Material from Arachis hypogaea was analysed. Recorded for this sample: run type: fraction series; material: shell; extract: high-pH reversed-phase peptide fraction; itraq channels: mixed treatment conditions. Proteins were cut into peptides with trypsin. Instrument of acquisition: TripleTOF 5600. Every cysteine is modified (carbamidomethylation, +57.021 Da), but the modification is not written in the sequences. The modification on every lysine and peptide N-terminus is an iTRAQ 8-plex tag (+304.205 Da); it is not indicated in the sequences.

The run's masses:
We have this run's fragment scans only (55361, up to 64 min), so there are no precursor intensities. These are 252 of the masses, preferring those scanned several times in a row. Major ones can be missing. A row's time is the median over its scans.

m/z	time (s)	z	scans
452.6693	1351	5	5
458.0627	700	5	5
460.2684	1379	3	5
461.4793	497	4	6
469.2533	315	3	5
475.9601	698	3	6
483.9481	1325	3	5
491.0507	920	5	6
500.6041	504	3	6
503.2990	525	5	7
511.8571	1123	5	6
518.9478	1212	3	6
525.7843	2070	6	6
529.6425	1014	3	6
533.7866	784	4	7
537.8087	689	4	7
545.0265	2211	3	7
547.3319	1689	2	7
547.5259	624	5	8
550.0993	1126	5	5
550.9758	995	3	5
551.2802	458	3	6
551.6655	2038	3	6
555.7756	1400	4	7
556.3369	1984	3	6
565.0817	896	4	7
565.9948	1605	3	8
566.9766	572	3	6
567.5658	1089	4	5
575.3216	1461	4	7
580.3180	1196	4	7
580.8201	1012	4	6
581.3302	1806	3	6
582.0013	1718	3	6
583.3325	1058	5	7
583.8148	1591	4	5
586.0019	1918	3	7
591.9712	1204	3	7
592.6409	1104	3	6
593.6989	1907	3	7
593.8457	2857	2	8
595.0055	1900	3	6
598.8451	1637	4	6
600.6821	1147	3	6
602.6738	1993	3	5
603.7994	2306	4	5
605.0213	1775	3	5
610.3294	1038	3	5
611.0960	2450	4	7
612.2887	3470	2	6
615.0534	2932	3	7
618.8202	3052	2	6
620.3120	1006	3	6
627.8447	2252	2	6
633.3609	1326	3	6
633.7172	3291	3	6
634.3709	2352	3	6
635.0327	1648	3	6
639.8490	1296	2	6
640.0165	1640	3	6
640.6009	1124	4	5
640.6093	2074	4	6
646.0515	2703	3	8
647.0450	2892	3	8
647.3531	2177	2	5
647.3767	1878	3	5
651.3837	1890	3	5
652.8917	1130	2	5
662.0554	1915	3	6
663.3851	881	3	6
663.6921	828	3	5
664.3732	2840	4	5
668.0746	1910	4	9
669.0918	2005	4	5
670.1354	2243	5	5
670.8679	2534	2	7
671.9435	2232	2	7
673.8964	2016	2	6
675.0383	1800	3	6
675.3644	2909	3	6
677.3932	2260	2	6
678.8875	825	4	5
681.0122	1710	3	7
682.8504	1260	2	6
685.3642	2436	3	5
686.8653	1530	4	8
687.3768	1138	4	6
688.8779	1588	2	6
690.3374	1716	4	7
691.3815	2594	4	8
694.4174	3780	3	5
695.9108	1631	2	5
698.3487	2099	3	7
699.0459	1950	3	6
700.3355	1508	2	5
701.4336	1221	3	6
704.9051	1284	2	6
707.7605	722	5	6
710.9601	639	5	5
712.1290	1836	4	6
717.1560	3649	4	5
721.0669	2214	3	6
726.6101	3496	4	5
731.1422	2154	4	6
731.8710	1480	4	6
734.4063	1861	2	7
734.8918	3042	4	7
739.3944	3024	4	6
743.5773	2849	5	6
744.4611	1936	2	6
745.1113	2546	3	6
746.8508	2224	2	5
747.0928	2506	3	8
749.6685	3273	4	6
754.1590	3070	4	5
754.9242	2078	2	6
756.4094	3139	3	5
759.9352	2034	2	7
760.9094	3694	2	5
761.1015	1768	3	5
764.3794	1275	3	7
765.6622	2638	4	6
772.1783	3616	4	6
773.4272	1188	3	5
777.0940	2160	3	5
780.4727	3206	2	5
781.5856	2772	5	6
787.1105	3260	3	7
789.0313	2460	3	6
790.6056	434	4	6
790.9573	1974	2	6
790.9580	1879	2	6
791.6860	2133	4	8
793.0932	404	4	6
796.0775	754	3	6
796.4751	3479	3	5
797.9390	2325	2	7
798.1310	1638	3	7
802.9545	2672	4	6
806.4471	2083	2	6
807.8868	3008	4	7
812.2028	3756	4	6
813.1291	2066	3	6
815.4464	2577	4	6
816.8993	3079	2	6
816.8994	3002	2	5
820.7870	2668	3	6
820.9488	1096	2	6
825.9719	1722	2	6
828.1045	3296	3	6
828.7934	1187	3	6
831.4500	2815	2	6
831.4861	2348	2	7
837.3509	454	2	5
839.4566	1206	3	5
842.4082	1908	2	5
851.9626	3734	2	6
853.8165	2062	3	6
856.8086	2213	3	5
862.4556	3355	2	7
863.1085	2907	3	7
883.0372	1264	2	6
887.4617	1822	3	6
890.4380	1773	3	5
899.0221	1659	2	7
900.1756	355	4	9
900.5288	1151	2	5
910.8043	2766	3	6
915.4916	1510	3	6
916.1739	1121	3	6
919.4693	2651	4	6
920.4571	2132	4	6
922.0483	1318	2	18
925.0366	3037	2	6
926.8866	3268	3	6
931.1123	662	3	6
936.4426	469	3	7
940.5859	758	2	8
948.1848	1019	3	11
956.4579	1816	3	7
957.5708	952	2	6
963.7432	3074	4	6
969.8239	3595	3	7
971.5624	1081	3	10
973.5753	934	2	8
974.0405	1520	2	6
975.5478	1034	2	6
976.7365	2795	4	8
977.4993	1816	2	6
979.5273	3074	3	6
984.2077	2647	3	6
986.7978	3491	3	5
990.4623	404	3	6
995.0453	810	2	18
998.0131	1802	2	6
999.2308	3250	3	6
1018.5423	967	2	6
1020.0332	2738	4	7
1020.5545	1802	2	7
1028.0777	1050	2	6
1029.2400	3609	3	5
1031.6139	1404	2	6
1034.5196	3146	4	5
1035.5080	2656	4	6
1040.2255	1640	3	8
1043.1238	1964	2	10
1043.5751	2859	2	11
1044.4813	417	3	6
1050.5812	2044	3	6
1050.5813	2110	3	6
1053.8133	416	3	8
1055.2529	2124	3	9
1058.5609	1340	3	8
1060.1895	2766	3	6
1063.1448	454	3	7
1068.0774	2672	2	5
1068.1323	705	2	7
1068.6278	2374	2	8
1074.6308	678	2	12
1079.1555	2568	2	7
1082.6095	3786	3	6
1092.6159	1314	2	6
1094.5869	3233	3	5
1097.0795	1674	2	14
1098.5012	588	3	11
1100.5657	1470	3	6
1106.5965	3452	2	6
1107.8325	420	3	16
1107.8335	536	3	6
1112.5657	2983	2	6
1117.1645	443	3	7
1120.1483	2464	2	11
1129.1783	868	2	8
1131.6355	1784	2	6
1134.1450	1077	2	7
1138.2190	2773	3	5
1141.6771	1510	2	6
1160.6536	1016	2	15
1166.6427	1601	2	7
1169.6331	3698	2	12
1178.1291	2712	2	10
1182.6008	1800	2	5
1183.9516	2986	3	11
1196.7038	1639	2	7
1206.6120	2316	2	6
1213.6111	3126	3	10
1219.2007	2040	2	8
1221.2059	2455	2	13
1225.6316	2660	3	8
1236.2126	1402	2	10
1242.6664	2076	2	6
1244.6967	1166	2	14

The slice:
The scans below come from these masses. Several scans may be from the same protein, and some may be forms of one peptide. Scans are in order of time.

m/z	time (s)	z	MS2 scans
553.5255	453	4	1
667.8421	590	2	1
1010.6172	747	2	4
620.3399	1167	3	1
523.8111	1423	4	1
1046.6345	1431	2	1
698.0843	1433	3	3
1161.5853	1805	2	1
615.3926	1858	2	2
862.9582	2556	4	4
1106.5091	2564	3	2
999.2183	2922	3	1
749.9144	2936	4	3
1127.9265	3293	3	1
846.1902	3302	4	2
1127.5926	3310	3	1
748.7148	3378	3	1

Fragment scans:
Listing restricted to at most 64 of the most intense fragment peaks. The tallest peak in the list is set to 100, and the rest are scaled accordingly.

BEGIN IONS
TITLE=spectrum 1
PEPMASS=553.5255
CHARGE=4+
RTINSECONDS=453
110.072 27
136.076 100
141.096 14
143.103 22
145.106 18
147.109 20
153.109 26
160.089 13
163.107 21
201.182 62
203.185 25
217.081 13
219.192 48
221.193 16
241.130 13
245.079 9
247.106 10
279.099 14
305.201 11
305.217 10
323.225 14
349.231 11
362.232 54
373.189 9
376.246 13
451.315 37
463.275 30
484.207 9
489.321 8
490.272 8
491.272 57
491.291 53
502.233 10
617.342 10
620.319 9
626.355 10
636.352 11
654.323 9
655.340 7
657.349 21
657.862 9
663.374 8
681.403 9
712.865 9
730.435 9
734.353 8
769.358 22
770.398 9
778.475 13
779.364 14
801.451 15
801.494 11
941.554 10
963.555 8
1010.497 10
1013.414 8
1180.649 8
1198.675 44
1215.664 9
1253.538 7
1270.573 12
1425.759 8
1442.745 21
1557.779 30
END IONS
Fragment matches: imm. Y 136.076 | internal DT 217.081 | b1 362.232 | y1 451.315 | a2 463.275 | b2 491.272 | b3 654.323 | y8^2 657.349 | y3 681.403 | y9-18^2 712.865 | b4 769.358 | b6 1013.414 | y7-18 1180.649 | y7 1198.675 | b8-17 1253.538 | b8 1270.573 | y9 1442.745 | y10 1557.779
Suggested sequence: GEYDEDTRYPETK
Certainty: confident, 99%
Other candidates: none close
Protein: Vacuolar protein sorting-associated protein 29 (Ahy_A07g031656, A0A445C4R1)

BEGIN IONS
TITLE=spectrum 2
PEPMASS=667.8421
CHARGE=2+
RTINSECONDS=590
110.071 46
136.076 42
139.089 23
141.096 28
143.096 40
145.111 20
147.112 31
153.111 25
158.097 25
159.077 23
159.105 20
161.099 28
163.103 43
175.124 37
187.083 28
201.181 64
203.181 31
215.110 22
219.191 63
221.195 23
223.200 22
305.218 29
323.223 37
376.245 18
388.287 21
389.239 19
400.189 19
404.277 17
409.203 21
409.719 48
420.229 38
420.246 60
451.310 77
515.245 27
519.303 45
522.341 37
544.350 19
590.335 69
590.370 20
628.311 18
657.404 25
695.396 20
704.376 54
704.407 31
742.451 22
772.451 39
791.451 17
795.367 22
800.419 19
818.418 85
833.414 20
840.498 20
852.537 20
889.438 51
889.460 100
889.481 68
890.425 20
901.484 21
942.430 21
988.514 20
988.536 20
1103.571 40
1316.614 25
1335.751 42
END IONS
Fragment matches: b1 420.246 | b2 519.303 | b3 590.335 | b4 704.376 | b5-18 800.419 | b5 818.418 | b6 889.460 | b7 988.536 | b8 1103.571
Suggested sequence: DVANNAVDAAA
Certainty: confident, 99%
Other candidates: none close
Protein: Acireductone dioxygenase (Ahy_B09g100162, A0A444XVW9)

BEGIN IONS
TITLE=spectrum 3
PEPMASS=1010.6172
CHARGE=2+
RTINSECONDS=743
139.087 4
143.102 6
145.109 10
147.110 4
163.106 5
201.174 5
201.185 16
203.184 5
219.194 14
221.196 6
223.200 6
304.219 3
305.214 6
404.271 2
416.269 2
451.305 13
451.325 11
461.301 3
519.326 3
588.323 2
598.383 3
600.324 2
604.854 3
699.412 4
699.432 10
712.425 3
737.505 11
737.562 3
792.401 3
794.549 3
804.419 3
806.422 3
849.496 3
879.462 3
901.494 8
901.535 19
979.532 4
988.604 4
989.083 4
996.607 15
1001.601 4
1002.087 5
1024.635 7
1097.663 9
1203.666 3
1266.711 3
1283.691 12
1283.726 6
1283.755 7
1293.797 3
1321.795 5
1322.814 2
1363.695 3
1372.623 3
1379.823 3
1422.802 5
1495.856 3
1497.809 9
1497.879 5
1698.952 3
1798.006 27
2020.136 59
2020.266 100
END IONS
Fragment matches: intact tag 305.214 | y1 451.325 | y2 598.383 | b6^2 604.854 | y3 699.432 | b1 737.505 | b2 794.549 | y6 996.607 | prec-18^2 1001.601 | prec-17^2 1002.087 | b4 1024.635 | y7 1097.663 | y9-17 1266.711 | y9 1283.726 | a7 1293.797 | b7 1321.795
Suggested sequence: KGETPSITFK
Certainty: confident, 99%
Other candidates: none close
Protein: Aldose 1-epimerase (Ahy_A05g022821, A0A445D1Z9)

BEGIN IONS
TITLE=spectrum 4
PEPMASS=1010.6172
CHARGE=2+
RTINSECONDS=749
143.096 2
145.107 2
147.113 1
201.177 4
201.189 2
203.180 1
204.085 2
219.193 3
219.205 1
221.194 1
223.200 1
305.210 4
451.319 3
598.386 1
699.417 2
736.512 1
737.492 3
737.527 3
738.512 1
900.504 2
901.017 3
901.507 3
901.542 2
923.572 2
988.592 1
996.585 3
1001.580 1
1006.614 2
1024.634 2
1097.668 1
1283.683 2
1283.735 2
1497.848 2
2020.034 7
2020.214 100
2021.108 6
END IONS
The same precursor as scan 3 and at about the same time. Shared peaks include scan 3's b4, y1, y2, y6, y7 and y9.
Fragment matches: y1 451.319 | y2 598.386 | b1 737.527 | b3 923.572 | y6 996.585 | b4-18 1006.614 | b4 1024.634 | y7 1097.668 | y9 1283.735
Suggested sequence: KGETPSITFK
Certainty: fairly confident, 90%
Other candidates: none close
Protein: Aldose 1-epimerase (Ahy_A05g022821, A0A445D1Z9)

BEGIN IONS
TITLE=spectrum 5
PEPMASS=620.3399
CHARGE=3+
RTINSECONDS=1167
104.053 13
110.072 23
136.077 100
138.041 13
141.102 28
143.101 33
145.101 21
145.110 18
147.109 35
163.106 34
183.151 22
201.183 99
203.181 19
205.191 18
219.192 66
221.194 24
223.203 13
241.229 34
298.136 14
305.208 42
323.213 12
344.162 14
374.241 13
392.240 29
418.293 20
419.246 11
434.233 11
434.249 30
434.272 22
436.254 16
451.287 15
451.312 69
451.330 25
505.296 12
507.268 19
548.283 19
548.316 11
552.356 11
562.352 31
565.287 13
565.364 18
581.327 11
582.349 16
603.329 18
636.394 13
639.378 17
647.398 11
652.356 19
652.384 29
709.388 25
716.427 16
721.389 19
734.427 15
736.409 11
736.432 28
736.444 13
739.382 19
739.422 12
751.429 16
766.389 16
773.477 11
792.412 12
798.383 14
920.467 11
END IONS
Fragment matches: imm. M 104.053 | b1 392.240 | y1 451.312 | b3 562.352 | y2 582.349 | y3 639.378 | b4 709.388 | y4 736.432
Suggested sequence: SIGM[Oxidation]IDSVPGMK
Certainty: confident, 99%
Other candidates: none close
Protein: Thiamine thiazole synthase, chloroplastic (THI1, A0A445A495)

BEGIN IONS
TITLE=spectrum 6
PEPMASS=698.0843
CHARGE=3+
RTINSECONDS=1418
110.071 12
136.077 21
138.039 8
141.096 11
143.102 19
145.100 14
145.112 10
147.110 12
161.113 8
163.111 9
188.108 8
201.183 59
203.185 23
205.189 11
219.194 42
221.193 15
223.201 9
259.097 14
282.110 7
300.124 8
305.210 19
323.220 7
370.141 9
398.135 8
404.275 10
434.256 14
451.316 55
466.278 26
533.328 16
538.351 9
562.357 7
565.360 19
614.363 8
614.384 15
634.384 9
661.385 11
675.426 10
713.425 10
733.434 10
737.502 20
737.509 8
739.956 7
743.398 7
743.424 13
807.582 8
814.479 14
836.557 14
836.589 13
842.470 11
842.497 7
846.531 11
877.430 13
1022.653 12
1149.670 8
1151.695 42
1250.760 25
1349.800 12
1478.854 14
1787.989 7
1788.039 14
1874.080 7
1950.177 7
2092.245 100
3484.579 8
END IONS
Fragment matches: imm. Y 136.077 | intact tag 305.210 | y1 451.316 | y2 614.384 | b6^2 675.426 | b1 737.509 | b7^2 739.956 | y3 743.424 | b2 836.589 | y4 842.497 | b3 1022.653 | b4 1151.695 | b5 1250.760 | b7 1478.854 | prec 2092.245
Suggested sequence: KVWEVVEYK
Certainty: confident, 99%
Other candidates: none close
Protein: Aldose 1-epimerase (Ahy_A05g022821, A0A445D1Z9)

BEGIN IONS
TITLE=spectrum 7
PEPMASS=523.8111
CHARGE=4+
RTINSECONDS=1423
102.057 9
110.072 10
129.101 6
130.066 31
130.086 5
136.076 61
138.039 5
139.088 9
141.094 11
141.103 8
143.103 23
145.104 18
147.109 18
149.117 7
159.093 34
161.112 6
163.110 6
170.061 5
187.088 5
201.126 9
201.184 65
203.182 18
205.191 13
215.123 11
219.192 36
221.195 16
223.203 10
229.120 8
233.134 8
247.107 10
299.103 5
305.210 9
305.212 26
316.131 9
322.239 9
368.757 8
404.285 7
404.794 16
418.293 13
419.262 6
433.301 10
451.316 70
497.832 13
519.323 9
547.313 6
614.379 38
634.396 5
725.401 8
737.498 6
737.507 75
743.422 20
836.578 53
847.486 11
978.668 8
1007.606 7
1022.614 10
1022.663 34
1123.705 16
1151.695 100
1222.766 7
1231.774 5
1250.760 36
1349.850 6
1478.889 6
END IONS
The same neutral mass as scan 6, in a different charge state and at about the same time. Shared peaks include that scan's b1, b2, b3, b4, b5, y1, y2 and y3.
Fragment matches: imm. Y 136.076 | imm. W 159.093 | intact tag 305.212 | y1 451.316 | prec-18^4 519.323 | y2 614.379 | y3-18 725.401 | b1 737.507 | y3 743.422 | b2 836.578 | b3 1022.663 | a4 1123.705 | b4 1151.695 | a5 1222.766 | b5 1250.760 | b6 1349.850 | b7 1478.889
Suggested sequence: KVWEVVEYK
Certainty: confident, 99%
Other candidates: none close
Protein: Aldose 1-epimerase (Ahy_A05g022821, A0A445D1Z9)

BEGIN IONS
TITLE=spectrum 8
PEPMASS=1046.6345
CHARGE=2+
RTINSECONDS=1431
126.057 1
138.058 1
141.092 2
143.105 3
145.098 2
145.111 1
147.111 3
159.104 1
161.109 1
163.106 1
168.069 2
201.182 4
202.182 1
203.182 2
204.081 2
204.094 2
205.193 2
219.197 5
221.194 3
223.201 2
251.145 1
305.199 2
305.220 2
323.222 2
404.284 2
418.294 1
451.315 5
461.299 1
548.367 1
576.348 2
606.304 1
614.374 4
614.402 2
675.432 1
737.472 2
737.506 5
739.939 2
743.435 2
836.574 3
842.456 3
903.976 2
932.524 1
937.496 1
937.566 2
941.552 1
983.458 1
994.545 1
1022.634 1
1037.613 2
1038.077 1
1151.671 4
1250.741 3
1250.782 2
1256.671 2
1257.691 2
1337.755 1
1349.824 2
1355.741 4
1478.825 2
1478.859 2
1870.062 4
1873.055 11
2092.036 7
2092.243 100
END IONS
Same neutral mass as scan 6, in a different charge state and at about the same time. Shared peaks include scan 6's b1, b2, b3, b5, b7, b7^2, y1 and y2.
Fragment matches: y1 451.315 | b4^2 576.348 | y2 614.374 | b1 737.506 | b7^2 739.939 | b2 836.574 | y5 941.552 | b3 1022.634 | prec-18^2 1037.613 | b5 1250.782 | y7 1256.671 | b6 1349.824 | y8 1355.741 | b7 1478.859 | prec 2092.243
Suggested sequence: KVWEVVEYK
Certainty: confident, 99%
Other candidates: none close
Protein: Aldose 1-epimerase (Ahy_A05g022821, A0A445D1Z9)

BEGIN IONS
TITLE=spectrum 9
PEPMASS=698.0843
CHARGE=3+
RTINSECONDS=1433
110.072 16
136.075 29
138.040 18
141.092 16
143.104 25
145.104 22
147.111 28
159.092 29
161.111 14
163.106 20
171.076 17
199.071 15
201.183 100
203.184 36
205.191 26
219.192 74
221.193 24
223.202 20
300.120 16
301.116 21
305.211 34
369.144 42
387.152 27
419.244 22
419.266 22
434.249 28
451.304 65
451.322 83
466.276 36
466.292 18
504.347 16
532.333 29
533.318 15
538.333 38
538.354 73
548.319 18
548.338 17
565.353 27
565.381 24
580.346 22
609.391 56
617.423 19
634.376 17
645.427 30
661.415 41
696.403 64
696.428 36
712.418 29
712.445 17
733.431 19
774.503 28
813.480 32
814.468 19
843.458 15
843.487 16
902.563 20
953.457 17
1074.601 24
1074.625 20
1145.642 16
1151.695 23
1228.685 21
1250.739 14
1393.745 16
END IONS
Fragment matches: imm. Y 136.075 | imm. W 159.092 | intact tag 305.211 | y1 451.322 | b4 1151.695
Suggested sequence: KVWEVVEYK
Certainty: tentative, 45%
Other candidates: none close
Protein: Aldose 1-epimerase (Ahy_A05g022821, A0A445D1Z9), if the peptide is right

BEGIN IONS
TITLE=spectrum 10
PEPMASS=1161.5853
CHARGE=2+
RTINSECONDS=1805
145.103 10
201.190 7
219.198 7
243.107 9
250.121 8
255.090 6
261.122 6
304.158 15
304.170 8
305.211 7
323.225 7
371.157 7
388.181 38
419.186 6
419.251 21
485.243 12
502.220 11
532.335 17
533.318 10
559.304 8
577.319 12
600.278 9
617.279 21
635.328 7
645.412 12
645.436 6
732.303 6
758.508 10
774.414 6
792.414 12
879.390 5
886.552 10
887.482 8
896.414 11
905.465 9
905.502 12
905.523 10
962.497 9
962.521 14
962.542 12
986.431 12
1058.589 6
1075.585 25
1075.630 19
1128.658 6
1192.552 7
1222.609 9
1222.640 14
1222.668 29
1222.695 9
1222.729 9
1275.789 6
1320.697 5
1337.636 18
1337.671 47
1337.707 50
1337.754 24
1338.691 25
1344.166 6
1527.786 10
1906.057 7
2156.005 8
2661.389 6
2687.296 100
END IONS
Fragment matches: -
Suggested sequence: no peptide assigned

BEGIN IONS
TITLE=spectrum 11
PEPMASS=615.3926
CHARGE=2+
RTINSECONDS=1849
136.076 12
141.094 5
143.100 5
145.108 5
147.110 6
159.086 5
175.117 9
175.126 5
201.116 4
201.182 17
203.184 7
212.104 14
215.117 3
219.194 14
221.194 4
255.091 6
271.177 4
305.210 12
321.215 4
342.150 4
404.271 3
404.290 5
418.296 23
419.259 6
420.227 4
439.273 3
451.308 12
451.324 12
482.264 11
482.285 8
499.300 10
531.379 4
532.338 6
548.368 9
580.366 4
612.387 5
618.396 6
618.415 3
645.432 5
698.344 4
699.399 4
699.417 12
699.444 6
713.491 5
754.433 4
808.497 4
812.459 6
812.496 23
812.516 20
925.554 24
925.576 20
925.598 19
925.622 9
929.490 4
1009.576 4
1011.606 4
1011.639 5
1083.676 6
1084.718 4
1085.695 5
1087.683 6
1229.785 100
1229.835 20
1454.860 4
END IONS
Fragment matches: y1 175.117 | y2-17 271.177 | b1 418.296 | y4-17 482.264 | y4 499.300 | b2 531.379 | y5 612.387 | b3 618.415 | y6 699.417 | b4-18 713.491 | y7 812.496 | b6-17 925.576 | prec 1229.785
Suggested sequence: LLSIPNIR
Certainty: confident, 99%
Other candidates: none close
Protein: cysteine desulfurase (Ahy_A02g009109, A0A445EFU9)

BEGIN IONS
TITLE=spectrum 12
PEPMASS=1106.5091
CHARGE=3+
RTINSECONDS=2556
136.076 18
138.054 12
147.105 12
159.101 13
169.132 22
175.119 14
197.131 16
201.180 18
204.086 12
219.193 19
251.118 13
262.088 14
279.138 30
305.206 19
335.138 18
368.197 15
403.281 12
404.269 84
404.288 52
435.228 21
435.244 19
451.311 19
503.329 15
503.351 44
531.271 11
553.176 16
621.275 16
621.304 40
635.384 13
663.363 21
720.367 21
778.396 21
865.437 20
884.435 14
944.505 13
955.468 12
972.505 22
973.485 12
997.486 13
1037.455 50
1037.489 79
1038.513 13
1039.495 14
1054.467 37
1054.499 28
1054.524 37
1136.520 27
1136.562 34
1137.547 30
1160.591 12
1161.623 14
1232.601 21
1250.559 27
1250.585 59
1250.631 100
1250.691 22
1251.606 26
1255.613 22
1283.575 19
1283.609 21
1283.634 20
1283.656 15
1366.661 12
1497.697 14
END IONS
Fragment matches: imm. Y 136.076 | internal PV 197.131 | internal TC 262.088 | y2 279.138 | internal GNY 335.138 | internal PVGN 368.197 | b1 404.288 | y3 435.228 | b2 503.351 | internal CNYD 553.176 | y5 621.304 | a3 635.384 | y6 720.367 | b4 778.396 | b5 865.437 | y8 997.486 | y9-17 1037.455 | b7 1037.489 | y9 1054.499 | y10-17 1136.520 | b8 1136.562 | y11-18 1232.601 | y11 1250.631 | b9 1283.634 | b11-18 1497.697
Suggested sequence: VVCDSGDVFMTCNYDPVGNYVGERPY
Certainty: confident, 99%
Other candidates: none close
Protein: SCP domain-containing protein (Ahy_B01g055104, A0A445AV76)

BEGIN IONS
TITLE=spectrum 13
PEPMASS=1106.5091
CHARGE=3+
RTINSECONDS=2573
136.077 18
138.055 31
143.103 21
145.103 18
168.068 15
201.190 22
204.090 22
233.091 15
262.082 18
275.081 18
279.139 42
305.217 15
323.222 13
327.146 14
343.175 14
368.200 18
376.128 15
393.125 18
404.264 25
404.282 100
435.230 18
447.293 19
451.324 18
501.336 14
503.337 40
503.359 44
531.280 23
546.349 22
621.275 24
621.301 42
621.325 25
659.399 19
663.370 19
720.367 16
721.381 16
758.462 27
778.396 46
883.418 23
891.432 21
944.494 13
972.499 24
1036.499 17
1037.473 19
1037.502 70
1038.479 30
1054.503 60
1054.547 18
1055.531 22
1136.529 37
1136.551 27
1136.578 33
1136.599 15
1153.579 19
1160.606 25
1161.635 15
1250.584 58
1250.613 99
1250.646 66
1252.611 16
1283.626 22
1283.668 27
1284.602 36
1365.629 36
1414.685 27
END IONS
The same precursor as scan 12 and at about the same time. Recurring here: that scan's b8, b9, y2, y3, y5, y6, y9 and y11.
Fragment matches: imm. Y 136.077 | internal CN 275.081 | y2 279.139 | internal GER 343.175 | internal TCN 376.128 | internal MTC 393.125 | b1 404.282 | y3 435.230 | b2 503.359 | y5 621.301 | b3 663.370 | y6 720.367 | b4 778.396 | y7 883.418 | y9-18 1036.499 | y9-17 1037.473 | b7 1037.502 | y9 1054.503 | y10-17 1136.529 | b8 1136.551 | y10 1153.579 | y11 1250.613 | b9 1283.626 | y12 1365.629 | b10 1414.685
Suggested sequence: VVCDSGDVFMTCNYDPVGNYVGERPY
Certainty: confident, 99%
Other candidates: none close
Protein: SCP domain-containing protein (Ahy_B01g055104, A0A445AV76)

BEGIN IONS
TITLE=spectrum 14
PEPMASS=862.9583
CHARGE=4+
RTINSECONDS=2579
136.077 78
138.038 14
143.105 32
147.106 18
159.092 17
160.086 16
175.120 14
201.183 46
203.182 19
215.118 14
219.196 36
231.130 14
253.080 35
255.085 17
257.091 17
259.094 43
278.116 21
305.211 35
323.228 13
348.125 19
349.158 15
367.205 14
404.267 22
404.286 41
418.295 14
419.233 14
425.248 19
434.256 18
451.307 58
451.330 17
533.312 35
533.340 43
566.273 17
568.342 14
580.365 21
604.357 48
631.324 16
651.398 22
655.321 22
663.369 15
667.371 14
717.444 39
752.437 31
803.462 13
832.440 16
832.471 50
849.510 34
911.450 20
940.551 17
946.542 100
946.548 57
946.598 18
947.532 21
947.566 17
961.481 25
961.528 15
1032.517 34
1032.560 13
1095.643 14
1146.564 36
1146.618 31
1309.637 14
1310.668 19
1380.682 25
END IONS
Fragment matches: imm. Y 136.077 | intact tag 305.211 | b1 404.286 | y5^2 425.248 | y2 580.365 | b3 604.357 | y3 651.398 | b4 717.444 | y4 752.437 | b5 832.471 | y5 849.510 | y6 946.548 | b6 961.528 | b7 1032.560 | b9 1309.637 | b10 1380.682
Suggested sequence: VEAIDEANYAYNYSVVGGVALPPTAEK
Certainty: confident, 99%
Other candidates: none close
Protein: Ara h 8 allergen isoform 3 (B1PYZ4)

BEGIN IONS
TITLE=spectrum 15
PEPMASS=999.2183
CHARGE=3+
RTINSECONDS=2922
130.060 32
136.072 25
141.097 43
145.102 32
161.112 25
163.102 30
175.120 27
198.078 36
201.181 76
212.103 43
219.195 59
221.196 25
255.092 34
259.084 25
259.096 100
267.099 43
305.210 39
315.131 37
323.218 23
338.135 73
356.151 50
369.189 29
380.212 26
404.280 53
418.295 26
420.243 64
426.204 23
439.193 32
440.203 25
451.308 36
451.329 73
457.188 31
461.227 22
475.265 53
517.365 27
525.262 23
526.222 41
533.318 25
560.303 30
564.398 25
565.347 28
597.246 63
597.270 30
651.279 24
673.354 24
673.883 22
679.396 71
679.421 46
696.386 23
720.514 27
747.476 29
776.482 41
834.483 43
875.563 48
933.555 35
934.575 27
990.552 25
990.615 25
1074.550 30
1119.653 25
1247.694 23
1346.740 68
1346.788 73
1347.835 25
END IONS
Fragment matches: intact tag 305.210 | b1 404.280 | b2 517.365 | y9-18^2 673.883 | y3 679.421 | b5 834.483 | b6 933.555 | b9 1247.694 | b10 1346.740
Suggested sequence: VITESVGEQVVGEFVEPNVPMK
Certainty: fairly confident, 90%
Other candidates: none close
Protein: Late embryogenesis abundant protein group 5 protein (LEA5-2, E5FHZ2)

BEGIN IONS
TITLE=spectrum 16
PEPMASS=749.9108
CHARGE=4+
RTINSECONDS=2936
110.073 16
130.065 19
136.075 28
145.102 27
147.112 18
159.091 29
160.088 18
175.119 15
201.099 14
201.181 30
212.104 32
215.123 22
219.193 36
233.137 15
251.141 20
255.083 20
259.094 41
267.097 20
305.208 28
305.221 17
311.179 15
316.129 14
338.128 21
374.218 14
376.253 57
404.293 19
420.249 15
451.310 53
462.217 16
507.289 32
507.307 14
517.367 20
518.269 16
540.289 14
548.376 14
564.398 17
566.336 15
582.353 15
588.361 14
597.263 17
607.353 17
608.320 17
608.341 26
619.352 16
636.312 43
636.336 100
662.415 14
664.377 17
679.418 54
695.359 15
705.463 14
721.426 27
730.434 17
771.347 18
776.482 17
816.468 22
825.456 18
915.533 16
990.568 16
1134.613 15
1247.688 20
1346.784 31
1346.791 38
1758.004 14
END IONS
Fragment matches: y1 451.310 | b2 517.367 | y2 582.353 | y3 679.418 | b5-18 816.468 | y12^2 825.456 | b6-18 915.533 | b7 990.568 | b9 1247.688
Suggested sequence: VITESVGEQVVGEFVEPNVPMK via the M+1 peak
Certainty: doubtful, 35%
Other candidates: VITESVGEQVVGEFVEPN[Deamidated]VPMK [doubtful, 25%]
Protein: Late embryogenesis abundant protein group 5 protein (LEA5-2, E5FHZ2), if the peptide is right

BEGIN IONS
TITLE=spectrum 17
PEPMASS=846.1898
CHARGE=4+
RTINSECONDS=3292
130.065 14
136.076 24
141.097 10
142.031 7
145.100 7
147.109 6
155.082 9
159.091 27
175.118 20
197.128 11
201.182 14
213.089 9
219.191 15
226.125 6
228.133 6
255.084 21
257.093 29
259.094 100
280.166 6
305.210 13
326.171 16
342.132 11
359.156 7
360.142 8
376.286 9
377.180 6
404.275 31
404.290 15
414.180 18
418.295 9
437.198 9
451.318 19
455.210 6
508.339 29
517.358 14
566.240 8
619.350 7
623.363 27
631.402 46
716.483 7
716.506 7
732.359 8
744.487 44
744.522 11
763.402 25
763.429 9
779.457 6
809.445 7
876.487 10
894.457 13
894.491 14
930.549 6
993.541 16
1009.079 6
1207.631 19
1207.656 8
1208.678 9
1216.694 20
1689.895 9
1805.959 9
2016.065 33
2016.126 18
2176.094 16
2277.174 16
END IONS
Fragment matches: imm. Y 136.076 | imm. W 159.091 | intact tag 305.210 | a1 376.286 | internal NYV 377.180 | b1 404.275 | internal PGMQ 414.180 | y1 451.318 | y2 508.339 | b2 517.358 | y3 623.363 | b3 631.402 | b4 744.487 | y5 779.457 | y6 894.491 | b5 930.549 | y7 993.541 | b8 1216.694
Suggested sequence: VLNLWTNAPGMQFYTANYVN[Deamidated]GVN[Deamidated]GK
Certainty: fairly confident, 90%
Other candidates: none close
Protein: Aldose 1-epimerase (Ahy_A05g022821, A0A445D1Z9)

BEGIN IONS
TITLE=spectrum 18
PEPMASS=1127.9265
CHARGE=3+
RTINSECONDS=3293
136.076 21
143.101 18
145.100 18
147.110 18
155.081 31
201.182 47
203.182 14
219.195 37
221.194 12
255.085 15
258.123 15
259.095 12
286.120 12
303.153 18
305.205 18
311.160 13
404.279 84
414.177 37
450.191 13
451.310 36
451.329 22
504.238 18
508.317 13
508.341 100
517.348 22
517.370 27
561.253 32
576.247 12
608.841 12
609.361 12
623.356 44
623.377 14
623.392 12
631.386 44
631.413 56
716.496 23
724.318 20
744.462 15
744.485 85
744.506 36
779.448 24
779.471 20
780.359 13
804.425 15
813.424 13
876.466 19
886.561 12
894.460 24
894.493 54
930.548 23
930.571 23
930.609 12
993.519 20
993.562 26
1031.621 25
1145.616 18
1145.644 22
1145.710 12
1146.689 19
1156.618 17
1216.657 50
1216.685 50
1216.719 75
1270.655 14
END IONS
Same neutral mass as scan 17, at another charge and at about the same time. Recurring here: scan 17's b4, b8, y1, y2, y3, y5, y6 and y7.
Fragment matches: imm. Y 136.076 | b1 404.279 | y1 451.310 | y2 508.341 | b2 517.370 | internal PGMQF 561.253 | y3 623.377 | b3 631.413 | a4 716.496 | internal PGMQFY 724.318 | b4 744.485 | y5 779.448 | y6 894.493 | b5 930.571 | y7 993.562 | b6 1031.621 | b7 1145.644 | y8 1156.618 | b8 1216.685 | y9 1270.655
Suggested sequence: VLNLWTNAPGMQFYTANYVN[Deamidated]GVN[Deamidated]GK
Certainty: confident, 98%
Other candidates: none close
Protein: Aldose 1-epimerase (Ahy_A05g022821, A0A445D1Z9)

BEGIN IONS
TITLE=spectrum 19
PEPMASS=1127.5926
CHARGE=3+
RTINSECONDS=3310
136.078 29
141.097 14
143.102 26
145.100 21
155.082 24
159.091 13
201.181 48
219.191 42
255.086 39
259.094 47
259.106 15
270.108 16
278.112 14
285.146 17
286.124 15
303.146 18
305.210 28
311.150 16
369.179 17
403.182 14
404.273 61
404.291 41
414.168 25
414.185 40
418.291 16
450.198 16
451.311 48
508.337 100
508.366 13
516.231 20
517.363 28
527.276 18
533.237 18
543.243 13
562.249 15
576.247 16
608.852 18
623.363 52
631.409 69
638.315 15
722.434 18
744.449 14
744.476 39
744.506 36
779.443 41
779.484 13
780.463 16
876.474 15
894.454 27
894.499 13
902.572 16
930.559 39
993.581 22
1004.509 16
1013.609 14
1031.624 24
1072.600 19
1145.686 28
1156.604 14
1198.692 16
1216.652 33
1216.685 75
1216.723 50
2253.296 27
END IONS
Against scan 17, this peptide measures about 0.97 Da lighter. Recurring here: that scan's b2, b3, b5, b8, y1, y2, y3 and y5.
Fragment matches: imm. Y 136.078 | imm. W 159.091 | intact tag 305.210 | b1 404.273 | internal YTAN 450.198 | y1 451.311 | y2 508.337 | b2 517.363 | y3 623.363 | b3 631.409 | y4 722.434 | b4 744.506 | y5 779.443 | y6-17 876.474 | a5 902.572 | b5 930.559 | b6-18 1013.609 | b6 1031.624 | b8-18 1198.692 | b8 1216.685
Suggested sequence: VLNLWTNAPGMQFYTANYVNGVN[Deamidated]GK
Certainty: fairly confident, 90%
Other candidates: none close
Protein: Aldose 1-epimerase (Ahy_A05g022821, A0A445D1Z9)

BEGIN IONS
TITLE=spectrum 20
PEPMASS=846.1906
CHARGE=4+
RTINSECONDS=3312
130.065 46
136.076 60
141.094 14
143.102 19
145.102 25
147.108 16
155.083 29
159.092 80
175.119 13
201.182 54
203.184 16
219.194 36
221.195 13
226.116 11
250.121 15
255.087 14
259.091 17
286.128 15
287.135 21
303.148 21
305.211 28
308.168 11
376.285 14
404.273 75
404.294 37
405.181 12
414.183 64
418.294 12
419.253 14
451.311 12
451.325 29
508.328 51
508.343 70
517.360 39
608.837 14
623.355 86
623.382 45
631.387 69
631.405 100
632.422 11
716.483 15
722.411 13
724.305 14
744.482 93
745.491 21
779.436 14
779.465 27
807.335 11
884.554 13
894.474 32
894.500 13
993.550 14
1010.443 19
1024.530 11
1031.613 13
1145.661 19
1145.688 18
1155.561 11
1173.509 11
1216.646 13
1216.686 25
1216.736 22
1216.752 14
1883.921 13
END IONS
The same precursor as scan 17 and at about the same time. Recurring here: scan 17's b4, b8, y1, y2, y3, y5, y6 and y7.
Fragment matches: imm. Y 136.076 | imm. W 159.092 | internal APG 226.116 | internal TNA 287.135 | intact tag 305.211 | a1 376.285 | b1 404.273 | y1 451.325 | y2 508.343 | b2 517.360 | y3 623.355 | b3 631.405 | internal PGMQFY 724.305 | b4 744.482 | b4+i 745.491 | y5 779.465 | y6 894.474 | y7 993.550 | b6 1031.613 | b7 1145.661 | b8 1216.686
Suggested sequence: VLNLWTNAPGMQFYTANYVN[Deamidated]GVN[Deamidated]GK
Certainty: confident, 98%
Other candidates: none close
Protein: Aldose 1-epimerase (Ahy_A05g022821, A0A445D1Z9)

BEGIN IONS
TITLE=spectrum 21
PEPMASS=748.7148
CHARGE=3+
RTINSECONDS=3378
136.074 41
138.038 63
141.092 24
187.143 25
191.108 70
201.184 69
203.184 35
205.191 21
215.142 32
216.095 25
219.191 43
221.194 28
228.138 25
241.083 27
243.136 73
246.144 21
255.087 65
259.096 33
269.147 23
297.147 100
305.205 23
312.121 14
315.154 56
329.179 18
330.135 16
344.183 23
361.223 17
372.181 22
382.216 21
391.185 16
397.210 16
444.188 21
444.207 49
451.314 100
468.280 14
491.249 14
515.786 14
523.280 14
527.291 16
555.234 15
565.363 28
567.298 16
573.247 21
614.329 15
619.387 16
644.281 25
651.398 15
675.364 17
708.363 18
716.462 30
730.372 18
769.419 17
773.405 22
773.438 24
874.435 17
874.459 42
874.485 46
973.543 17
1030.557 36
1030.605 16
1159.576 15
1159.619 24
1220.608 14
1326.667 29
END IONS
Fragment matches: -
Suggested sequence: no reliable match

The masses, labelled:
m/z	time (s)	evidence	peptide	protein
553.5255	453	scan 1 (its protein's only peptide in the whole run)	GEYDEDTRYPETK	Vacuolar protein sorting-associated protein 29 (A0A445C4R1) (rests on one peptide)
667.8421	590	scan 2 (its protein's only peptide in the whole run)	DVANNAVDAAA	Acireductone dioxygenase (A0A444XVW9) (rests on one peptide)
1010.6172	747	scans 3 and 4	KGETPSITFK	Aldose 1-epimerase (A0A445D1Z9)
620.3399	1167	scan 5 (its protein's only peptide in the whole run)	SIGM[Oxidation]IDSVPGMK	THI1 (rests on one peptide)
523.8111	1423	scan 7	KVWEVVEYK	Aldose 1-epimerase (A0A445D1Z9)
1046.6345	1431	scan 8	KVWEVVEYK	Aldose 1-epimerase (A0A445D1Z9)
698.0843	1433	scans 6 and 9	KVWEVVEYK	Aldose 1-epimerase (A0A445D1Z9)
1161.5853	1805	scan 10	unlabelled	-
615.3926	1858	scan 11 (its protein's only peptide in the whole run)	LLSIPNIR	cysteine desulfurase (A0A445EFU9) (rests on one peptide)
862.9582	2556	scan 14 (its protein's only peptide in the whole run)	VEAIDEANYAYNYSVVGGVALPPTAEK	Ara h 8 allergen isoform 3 (B1PYZ4) (rests on one peptide)
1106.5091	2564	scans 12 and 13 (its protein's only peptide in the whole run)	VVCDSGDVFMTCNYDPVGNYVGERPY	SCP domain-containing protein (A0A445AV76) (rests on one peptide)
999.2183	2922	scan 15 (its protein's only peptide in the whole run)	VITESVGEQVVGEFVEPNVPMK	LEA5-2 (rests on one peptide)
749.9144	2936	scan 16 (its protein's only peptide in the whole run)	VITESVGEQVVGEFVEPNVPMK via the M+1 peak (only a guess)	LEA5-2, if the peptide is right (rests on one peptide)
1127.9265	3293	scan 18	VLNLWTNAPGMQFYTANYVN[Deamidated]GVN[Deamidated]GK	Aldose 1-epimerase (A0A445D1Z9)
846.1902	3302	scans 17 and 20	VLNLWTNAPGMQFYTANYVN[Deamidated]GVN[Deamidated]GK	Aldose 1-epimerase (A0A445D1Z9)
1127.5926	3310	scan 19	VLNLWTNAPGMQFYTANYVNGVN[Deamidated]GK	Aldose 1-epimerase (A0A445D1Z9)
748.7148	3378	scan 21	unlabelled	-

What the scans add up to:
- Scans 3, 4, 6, 7, 8, 17, 18, 19 and 20: 3 peptides of Aldose 1-epimerase (Ahy_A05g022821, A0A445D1Z9). These scans cover residues 106-124 and 266-290 of its 339 residues. Scan 9 may belong here too.